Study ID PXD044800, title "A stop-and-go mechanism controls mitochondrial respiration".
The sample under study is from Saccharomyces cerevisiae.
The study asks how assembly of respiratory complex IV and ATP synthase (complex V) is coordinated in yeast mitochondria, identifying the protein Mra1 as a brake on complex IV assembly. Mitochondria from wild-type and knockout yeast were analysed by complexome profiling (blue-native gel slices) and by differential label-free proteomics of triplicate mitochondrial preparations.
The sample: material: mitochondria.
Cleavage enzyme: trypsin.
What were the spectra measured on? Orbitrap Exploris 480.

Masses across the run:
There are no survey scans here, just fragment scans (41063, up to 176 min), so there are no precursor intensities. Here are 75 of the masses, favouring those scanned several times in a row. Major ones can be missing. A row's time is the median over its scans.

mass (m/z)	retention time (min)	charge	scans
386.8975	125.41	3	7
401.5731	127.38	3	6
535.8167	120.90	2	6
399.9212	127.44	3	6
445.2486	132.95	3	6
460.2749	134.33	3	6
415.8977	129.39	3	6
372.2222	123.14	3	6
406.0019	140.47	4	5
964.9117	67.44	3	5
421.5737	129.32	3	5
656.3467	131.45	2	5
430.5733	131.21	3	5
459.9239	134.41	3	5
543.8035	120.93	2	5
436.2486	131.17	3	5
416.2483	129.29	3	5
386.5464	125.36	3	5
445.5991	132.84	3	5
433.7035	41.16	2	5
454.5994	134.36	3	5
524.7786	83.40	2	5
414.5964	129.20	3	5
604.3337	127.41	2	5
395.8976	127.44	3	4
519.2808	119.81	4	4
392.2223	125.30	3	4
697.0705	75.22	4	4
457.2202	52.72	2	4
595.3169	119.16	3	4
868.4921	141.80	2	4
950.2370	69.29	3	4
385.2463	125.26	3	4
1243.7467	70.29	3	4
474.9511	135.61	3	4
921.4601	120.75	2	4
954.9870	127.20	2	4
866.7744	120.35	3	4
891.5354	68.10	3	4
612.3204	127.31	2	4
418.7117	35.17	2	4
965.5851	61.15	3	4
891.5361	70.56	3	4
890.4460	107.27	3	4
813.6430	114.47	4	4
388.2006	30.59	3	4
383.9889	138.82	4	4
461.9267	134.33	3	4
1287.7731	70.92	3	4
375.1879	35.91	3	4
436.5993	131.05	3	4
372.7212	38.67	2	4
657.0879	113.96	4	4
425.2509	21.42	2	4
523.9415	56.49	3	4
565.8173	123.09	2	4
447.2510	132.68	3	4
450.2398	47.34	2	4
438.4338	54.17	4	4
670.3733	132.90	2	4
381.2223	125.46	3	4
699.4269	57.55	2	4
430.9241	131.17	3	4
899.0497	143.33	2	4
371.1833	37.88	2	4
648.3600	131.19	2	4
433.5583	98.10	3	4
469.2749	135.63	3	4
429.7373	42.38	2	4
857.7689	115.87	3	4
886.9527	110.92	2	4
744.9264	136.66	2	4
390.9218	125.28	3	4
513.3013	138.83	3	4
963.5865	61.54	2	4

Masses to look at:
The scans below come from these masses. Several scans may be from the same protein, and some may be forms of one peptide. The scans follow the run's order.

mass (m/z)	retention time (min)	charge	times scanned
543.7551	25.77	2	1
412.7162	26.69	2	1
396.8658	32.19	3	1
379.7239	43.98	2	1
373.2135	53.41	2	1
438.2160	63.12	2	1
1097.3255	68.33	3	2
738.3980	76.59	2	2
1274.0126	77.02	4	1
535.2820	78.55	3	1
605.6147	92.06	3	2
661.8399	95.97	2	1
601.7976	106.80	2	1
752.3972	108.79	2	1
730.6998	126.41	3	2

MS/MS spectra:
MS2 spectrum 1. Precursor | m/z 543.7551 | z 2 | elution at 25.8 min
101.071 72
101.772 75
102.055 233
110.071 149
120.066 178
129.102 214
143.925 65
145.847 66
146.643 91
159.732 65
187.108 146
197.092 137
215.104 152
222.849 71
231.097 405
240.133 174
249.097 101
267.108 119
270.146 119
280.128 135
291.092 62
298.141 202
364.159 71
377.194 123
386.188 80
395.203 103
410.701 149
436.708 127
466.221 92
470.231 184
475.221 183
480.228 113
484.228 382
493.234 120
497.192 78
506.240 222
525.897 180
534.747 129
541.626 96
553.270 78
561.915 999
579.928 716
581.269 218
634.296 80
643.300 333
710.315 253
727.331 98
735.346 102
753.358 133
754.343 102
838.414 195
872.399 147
Rank 1: (+27.99)-VSTQHEKET, 90%
Protein: Plasma membrane ATPase 1 (PMA1, P05030)
Annotation:
120.066	y1
506.240	y4
643.300	y5
386.188	y6^2
872.399	y7
436.708	y7^2
480.228	y8^2
215.104	b2
581.269	b5
710.315	b6
838.414	b7
484.228	b8^2
102.055	y1-H2O
231.097	y2-H2O
753.358	y6-H2O
754.343	y6-NH3
197.092	b2-H2O
298.141	b3-H2O
410.701	b7-H2O^2
475.221	b8-H2O^2
187.108	a2
553.270	a5
534.747	precursor-H2O^2
249.097	HE-H2O internal
267.108	HE internal
377.194	HEK-H2O internal
395.203	HEK internal
101.071	Imm-Q
110.071	Imm-H

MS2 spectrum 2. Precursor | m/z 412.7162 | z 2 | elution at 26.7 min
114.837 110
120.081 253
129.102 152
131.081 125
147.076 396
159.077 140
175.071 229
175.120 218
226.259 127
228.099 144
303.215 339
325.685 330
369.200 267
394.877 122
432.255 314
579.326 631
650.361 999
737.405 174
Rank 1: SSAYLQR, 95%
Protein: Cell division control protein 13 (CDC13, P32797)
Annotation:
175.120	y1
579.326	y4
650.361	y5
325.685	y5^2
737.405	y6
369.200	y6^2
175.071	b2
228.099	b3-H2O
147.076	a2
131.081	SA-CO internal
159.077	SA internal

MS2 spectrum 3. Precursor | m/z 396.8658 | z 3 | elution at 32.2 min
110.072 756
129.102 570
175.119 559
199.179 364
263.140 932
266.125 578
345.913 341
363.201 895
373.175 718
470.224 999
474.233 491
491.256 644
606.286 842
Rank 1: KDEPLDQSTR, 99%
Protein: Cytochrome b termination protein 1 (CBT1, P36038)
Annotation:
175.119	y1
363.201	y3
491.256	y4
606.286	y5
373.175	b3
470.224	b4
474.233	y4-NH3

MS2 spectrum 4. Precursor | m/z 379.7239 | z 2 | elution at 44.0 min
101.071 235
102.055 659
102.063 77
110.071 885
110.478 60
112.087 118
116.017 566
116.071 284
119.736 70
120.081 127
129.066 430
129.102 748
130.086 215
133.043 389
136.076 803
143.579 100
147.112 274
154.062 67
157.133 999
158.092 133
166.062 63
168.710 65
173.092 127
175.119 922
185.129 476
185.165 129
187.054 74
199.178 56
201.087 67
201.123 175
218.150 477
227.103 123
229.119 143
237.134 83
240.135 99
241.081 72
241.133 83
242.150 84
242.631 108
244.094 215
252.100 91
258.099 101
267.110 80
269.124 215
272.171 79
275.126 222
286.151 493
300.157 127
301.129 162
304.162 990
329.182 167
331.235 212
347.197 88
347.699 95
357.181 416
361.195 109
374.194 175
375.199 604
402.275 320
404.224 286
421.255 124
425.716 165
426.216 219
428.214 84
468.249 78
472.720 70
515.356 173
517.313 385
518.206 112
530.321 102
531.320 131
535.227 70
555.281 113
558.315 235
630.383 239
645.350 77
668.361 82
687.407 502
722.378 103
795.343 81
Rank 1: AGIDALAK, 99%
Protein: Peroxisomal 2,4-dienoyl-CoA reductase SPS19 [(3E)-enoyl-CoA-producing] (SPS19, P32573)
Annotation:
147.112	y1
218.150	y2
331.235	y3
402.275	y4
630.383	y6
687.407	y7
129.066	b2
242.150	b3
357.181	b4
428.214	b5
129.102	y1-H2O
130.086	y1-NH3
201.123	y2-NH3
101.071	a2
329.182	a4

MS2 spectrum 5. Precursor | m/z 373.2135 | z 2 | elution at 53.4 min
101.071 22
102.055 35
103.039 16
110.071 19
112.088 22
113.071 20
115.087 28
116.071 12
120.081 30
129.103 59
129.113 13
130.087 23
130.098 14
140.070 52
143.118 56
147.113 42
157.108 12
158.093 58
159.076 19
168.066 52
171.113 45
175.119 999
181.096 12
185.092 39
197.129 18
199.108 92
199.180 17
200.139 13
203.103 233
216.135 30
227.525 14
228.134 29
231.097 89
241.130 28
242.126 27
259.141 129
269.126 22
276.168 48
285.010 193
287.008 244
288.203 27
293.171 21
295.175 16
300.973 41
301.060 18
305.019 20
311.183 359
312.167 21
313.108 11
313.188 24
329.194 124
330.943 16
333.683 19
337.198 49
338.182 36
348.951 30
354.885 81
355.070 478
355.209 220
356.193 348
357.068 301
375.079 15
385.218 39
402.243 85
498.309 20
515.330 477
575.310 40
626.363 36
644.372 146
Rank 1: unassigned

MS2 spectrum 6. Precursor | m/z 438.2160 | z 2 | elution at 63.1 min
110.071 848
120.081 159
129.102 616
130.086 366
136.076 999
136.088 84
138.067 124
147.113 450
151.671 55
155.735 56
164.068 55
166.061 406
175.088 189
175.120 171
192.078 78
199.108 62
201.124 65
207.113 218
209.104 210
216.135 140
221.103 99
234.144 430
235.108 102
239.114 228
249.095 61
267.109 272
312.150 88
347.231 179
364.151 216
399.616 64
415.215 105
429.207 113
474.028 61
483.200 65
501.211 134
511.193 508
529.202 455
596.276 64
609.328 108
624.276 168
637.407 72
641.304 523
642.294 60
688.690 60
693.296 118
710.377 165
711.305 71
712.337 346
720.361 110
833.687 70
Rank 1: (+27.99)-HTFDISK, 90%
Protein: Cytochrome c oxidase assembly protein COX11, mitochondrial (COX11, P19516)
Annotation:
147.113	y1
234.144	y2
347.231	y3
609.328	y5
710.377	y6
166.061	b1
267.109	b2
529.202	b4
642.294	b5
129.102	y1-H2O
130.086	y1-NH3
216.135	y2-H2O
249.095	b2-H2O
511.193	b4-H2O
624.276	b5-H2O
711.305	b6-H2O
138.067	a1
239.114	a2
501.211	a4
429.207	precursor-H2O^2
201.124	IS internal
364.151	TFD internal
110.071	Imm-H
120.081	Imm-F

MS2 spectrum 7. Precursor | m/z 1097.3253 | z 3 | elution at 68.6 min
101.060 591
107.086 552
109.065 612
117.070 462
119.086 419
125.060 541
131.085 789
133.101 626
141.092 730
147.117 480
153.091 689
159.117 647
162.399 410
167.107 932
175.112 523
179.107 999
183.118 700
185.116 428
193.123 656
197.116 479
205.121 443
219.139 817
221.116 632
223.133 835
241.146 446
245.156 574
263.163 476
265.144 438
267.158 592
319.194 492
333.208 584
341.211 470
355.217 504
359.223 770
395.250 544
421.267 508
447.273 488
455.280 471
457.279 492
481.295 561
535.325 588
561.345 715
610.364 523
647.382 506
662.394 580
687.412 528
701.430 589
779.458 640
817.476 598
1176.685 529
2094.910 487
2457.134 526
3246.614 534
Rank 1: NIIIIVGWILVAILLQRINSNDAIKDAATK at M+1, 55% or something else, 45%
Protein: Protein translocation protein SEC63 (SEC63, P14906), if the peptide is right
Annotation:
319.194	y3
817.476	y8

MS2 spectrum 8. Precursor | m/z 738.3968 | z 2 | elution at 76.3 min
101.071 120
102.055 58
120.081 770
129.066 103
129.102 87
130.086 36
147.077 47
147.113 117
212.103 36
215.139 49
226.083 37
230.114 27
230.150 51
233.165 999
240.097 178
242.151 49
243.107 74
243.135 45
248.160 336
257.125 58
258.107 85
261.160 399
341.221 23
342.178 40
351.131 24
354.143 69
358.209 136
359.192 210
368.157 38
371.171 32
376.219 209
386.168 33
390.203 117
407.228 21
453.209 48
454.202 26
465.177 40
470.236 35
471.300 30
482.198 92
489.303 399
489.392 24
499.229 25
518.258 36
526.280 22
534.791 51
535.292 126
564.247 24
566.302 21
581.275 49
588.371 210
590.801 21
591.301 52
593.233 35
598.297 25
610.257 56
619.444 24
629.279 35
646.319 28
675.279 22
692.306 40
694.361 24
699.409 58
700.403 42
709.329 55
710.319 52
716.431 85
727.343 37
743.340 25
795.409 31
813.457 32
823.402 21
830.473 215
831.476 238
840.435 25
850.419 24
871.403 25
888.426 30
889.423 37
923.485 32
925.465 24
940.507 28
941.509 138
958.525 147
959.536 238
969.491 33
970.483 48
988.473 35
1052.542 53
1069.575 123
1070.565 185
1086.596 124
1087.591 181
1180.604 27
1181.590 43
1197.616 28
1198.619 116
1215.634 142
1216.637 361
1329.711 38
Rank 1: FLEQQNQVLQTK, 99%
Protein: Keratin, type II cytoskeletal 1 (KRT1, P04264, Homo sapiens) (or a close relative), a common contaminant
Annotation:
147.113	y1
248.160	y2
376.219	y3
489.303	y4
588.371	y5
716.431	y6
830.473	y7
958.525	y8
1086.596	y9
1215.634	y10
261.160	b2
390.203	b3
518.258	b4
646.319	b5
888.426	b7
129.102	y1-H2O
130.086	y1-NH3
230.150	y2-H2O
358.209	y3-H2O
359.192	y3-NH3
699.409	y6-NH3
407.228	y7-NH3^2
941.509	y8-NH3
534.791	y9-H2O^2
1197.616	y10-H2O
743.340	b6-NH3
871.403	b7-NH3
233.165	a2
212.103	QT-H2O internal
215.139	LE-CO internal
230.114	QT internal
240.097	EQ-H2O internal
242.151	LQ internal
243.107	QN internal
243.135	LE internal
257.125	QQ internal
258.107	EQ internal
341.221	QVL internal
342.178	NQV internal
368.157	EQQ-H2O internal
386.168	EQQ internal
470.236	QNQV internal
499.229	QQNQ internal
101.071	Imm-Q
102.055	Imm-E
120.081	Imm-F

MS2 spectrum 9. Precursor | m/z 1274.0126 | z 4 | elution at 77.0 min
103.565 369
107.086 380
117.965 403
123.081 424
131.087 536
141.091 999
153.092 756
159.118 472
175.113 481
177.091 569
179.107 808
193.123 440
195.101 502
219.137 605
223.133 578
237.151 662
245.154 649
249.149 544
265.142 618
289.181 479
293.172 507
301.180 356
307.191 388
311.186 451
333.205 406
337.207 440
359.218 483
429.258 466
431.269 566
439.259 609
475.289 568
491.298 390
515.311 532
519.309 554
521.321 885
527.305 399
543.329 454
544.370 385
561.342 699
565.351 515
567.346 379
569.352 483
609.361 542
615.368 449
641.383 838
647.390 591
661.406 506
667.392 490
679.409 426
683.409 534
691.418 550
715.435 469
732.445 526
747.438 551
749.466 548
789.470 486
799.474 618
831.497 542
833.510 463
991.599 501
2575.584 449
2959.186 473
Rank 1: no reliable match

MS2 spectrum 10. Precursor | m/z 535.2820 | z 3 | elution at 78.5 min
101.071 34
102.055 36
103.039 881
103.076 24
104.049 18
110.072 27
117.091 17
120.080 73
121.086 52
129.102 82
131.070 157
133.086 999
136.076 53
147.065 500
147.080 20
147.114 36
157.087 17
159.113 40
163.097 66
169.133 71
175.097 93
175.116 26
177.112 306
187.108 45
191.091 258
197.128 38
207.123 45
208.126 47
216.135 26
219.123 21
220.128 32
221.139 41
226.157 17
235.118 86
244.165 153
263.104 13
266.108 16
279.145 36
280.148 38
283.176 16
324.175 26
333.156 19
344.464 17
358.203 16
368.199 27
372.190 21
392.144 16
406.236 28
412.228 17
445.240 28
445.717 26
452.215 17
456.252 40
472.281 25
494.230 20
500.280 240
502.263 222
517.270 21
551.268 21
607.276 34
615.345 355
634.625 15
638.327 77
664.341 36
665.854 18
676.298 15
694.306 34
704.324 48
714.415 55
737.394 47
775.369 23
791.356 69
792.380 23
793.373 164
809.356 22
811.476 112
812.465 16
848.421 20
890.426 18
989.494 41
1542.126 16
Rank 1: VSSKDFEPVIGSNPK, 99%
Protein: Uncharacterized protein YKL065W-A (YKL065W-A, Q2V2P2)
Annotation:
147.114	y1
244.165	y2
358.203	y3
445.240	y4
502.263	y5
615.345	y6
714.415	y7
811.476	y8
406.236	y8^2
665.854	y12^2
187.108	b2
793.373	b7
890.426	b8
445.717	b8^2
989.494	b9
129.102	y1-H2O
226.157	y2-H2O
775.369	b7-H2O
159.113	a2
372.190	IGSN internal
392.144	DFE internal
102.055	Imm-E
120.080	Imm-F

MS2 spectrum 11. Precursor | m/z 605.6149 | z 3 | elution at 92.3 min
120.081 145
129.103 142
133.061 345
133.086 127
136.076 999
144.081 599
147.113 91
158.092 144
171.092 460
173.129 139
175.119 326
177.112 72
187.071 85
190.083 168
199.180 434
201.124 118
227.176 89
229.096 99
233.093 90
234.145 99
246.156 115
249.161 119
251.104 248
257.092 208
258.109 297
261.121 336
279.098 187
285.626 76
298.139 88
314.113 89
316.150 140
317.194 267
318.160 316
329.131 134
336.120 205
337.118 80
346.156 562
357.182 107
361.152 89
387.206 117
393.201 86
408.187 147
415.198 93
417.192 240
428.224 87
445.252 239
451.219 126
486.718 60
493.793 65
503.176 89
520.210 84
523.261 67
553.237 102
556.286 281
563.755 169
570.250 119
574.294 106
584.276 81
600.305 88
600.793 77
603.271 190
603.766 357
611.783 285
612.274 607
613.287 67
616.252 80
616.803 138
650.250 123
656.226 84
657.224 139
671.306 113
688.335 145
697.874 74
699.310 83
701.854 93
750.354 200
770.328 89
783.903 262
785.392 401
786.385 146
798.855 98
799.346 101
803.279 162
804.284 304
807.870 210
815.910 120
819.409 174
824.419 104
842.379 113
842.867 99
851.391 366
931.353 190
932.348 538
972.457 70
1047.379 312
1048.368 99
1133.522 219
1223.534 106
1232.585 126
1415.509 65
Rank 1: unidentified

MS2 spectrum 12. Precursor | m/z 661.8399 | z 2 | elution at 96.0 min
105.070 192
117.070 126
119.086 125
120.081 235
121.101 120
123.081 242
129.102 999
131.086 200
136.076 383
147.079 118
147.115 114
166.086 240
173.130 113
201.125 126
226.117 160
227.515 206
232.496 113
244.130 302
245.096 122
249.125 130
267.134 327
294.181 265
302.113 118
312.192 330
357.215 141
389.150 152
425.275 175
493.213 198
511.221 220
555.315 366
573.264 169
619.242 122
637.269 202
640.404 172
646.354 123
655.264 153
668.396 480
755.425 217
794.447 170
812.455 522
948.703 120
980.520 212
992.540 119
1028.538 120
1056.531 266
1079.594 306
Rank 1: KDPTLISGPM(+15.99)TF, 95%
Protein: Mitochondrial pyruvate carrier 1 (MPC1, P53157)
Annotation:
166.086	y1
267.134	y2
511.221	y4
655.264	y6
244.130	b2
555.315	b5
668.396	b6
755.425	b7
812.455	b8
1056.531	b10
249.125	y2-H2O
493.213	y4-H2O
637.269	y6-H2O
226.117	b2-H2O
794.447	b8-H2O
992.540	b10-CH4SO
640.404	a6
1028.538	a10
245.096	PM(+15.99) internal
294.181	PTL-H2O internal
312.192	PTL internal
389.150	SGPM(+15.99) internal
425.275	PTLI internal
120.081	Imm-F

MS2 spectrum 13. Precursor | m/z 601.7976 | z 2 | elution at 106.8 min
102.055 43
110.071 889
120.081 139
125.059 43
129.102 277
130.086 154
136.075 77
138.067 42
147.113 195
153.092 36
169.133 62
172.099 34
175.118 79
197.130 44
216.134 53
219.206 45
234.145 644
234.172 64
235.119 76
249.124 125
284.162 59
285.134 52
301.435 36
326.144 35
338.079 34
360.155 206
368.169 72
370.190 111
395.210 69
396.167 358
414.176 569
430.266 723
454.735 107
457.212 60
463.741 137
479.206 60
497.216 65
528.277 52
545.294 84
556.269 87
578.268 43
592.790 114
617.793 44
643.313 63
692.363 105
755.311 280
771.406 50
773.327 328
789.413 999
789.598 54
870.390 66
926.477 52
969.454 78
Rank 1: EFHPFDPVSK, 99%
Protein: Plasma membrane ATPase 1 (PMA1, P05030) (or a close relative)
Annotation:
147.113	y1
234.145	y2
430.266	y4
545.294	y5
692.363	y6
789.413	y7
395.210	y7^2
926.477	y8
463.741	y8^2
414.176	b3
773.327	b6
870.390	b7
969.454	b8
129.102	y1-H2O
130.086	y1-NH3
216.134	y2-H2O
771.406	y7-H2O
454.735	y8-H2O^2
396.167	b3-H2O
755.311	b6-H2O
102.055	a1
249.124	a2
592.790	precursor-H2O^2
169.133	PV-CO internal
197.130	PV internal
235.119	HP internal
284.162	PVS internal
285.134	FH internal
360.155	PFD internal
457.212	PFDP internal
497.216	HPFD internal
643.313	PFDPVS internal
110.071	Imm-H
120.081	Imm-F

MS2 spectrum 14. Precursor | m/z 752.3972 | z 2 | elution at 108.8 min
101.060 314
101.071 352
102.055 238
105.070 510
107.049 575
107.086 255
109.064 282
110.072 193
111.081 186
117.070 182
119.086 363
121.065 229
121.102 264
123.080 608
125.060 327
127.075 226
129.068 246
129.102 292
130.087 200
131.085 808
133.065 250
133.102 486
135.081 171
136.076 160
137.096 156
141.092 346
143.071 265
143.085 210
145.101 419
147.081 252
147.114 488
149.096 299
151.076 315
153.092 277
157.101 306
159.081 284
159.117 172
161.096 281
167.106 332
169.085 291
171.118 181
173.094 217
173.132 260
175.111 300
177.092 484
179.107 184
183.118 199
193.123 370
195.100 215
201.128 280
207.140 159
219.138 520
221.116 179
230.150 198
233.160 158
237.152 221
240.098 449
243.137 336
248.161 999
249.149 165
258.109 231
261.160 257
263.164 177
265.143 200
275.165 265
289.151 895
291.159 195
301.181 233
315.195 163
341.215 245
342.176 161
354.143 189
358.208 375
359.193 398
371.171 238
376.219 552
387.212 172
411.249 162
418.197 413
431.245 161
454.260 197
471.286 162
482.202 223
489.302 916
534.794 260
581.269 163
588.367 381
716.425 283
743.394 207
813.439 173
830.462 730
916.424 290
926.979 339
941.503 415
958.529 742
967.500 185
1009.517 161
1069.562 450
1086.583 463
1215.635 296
Compared with scan 8, this peptide measures about 28.00 Da heavier. The peaks in common include that scan's y3, y4, y5, y6, y7, y8, y9 and y10. Shifted by that mass: scan 8's b3 to 418.197, b7 to 916.424.
Rank 1: (+27.99)-FLEQQNQVLQTK, 85% or something else, 15%
Protein: Keratin, type II cytoskeletal 1 (KRT1, P04264, Homo sapiens) (or a close relative), a common contaminant
Annotation:
147.114	y1
248.161	y2
376.219	y3
489.302	y4
588.367	y5
716.425	y6
830.462	y7
958.529	y8
1086.583	y9
1215.635	y10
289.151	b2
418.197	b3
916.424	b7
129.102	y1-H2O
130.087	y1-NH3
230.150	y2-H2O
358.208	y3-H2O
359.193	y3-NH3
471.286	y4-H2O
813.439	y7-NH3
941.503	y8-NH3
1069.562	y9-NH3
534.794	y9-H2O^2
261.160	a2
743.394	precursor-H2O^2
341.215	QVL internal
342.176	NQV internal
101.071	Imm-Q
102.055	Imm-E

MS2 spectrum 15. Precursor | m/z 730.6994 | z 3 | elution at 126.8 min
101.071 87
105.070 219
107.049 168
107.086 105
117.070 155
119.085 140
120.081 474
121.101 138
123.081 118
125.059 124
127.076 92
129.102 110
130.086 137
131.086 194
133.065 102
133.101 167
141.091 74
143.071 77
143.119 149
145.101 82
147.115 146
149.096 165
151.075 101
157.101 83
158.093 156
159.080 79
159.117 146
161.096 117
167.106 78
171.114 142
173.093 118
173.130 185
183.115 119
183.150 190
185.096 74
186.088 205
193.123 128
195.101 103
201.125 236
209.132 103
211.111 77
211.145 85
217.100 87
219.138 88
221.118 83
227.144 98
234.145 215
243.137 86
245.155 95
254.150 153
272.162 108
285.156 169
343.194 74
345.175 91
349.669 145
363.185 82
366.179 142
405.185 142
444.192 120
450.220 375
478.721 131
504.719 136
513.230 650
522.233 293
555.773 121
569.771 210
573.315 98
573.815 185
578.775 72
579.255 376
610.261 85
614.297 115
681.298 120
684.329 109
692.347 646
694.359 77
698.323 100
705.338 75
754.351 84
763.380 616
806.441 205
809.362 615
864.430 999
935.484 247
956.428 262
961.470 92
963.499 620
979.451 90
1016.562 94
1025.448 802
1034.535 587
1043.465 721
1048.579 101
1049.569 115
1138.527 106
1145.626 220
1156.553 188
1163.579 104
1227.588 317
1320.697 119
Rank 1: DLHPM(+15.99)AQFSIAVTALESESK, 99%
Protein: Citrate synthase, mitochondrial (CIT1, P00890) (or a close relative)
Annotation:
147.115	y1
234.145	y2
363.185	y3
450.220	y4
579.255	y5
692.347	y6
763.380	y7
864.430	y8
963.499	y9
1034.535	y10
366.179	b3
610.261	b5
681.298	b6
809.362	b7
405.185	b7^2
956.428	b8
478.721	b8^2
1043.465	b9
522.233	b9^2
1156.553	b10
578.775	b10^2
1227.588	b11
614.297	b11^2
129.102	y1-H2O
130.086	y1-NH3
345.175	y3-H2O
173.093	y3-H2O^2
217.100	y4-NH3^2
211.111	b2-H2O
1025.448	b9-H2O
513.230	b9-H2O^2
1138.527	b10-H2O
569.771	b10-H2O^2
1163.579	b11-CH4SO
705.338	b13-H2O^2
201.125	a2
143.119	AV-CO internal
171.114	AV internal
254.150	SIA-H2O internal
272.162	SIA internal
444.192	PM(+15.99)AQ internal
101.071	Imm-Q
120.081	Imm-F

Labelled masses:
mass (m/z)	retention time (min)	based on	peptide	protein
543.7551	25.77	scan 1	(+27.99)-VSTQHEKET	PMA1
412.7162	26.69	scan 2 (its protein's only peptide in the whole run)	SSAYLQR	CDC13 (rests on one peptide)
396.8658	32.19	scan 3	KDEPLDQSTR	CBT1
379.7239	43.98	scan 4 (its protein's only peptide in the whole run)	AGIDALAK	SPS19 (rests on one peptide)
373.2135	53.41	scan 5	unlabelled	-
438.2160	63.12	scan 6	(+27.99)-HTFDISK	COX11
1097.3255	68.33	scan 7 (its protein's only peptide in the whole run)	NIIIIVGWILVAILLQRINSNDAIKDAATK at M+1 (uncertain)	SEC63, if the peptide is right (rests on one peptide)
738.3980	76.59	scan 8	FLEQQNQVLQTK	KRT1 of Homo sapiens (or a close relative), a contaminant
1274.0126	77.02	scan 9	unlabelled	-
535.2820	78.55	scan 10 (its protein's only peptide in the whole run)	VSSKDFEPVIGSNPK	YKL065W-A (rests on one peptide)
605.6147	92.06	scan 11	unlabelled	-
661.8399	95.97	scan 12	KDPTLISGPM(+15.99)TF	MPC1
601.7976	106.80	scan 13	EFHPFDPVSK	PMA1 (or a close relative)
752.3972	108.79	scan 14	(+27.99)-FLEQQNQVLQTK	KRT1 of Homo sapiens (or a close relative), a contaminant
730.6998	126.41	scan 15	DLHPM(+15.99)AQFSIAVTALESESK	CIT1 (or a close relative)

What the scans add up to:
- Scans 1 and 13: 2 peptides of Plasma membrane ATPase 1 (PMA1, P05030). These scans cover residues 447-456 and 910-918 of its 918 residues. 1 of the peptides could also come from a close relative.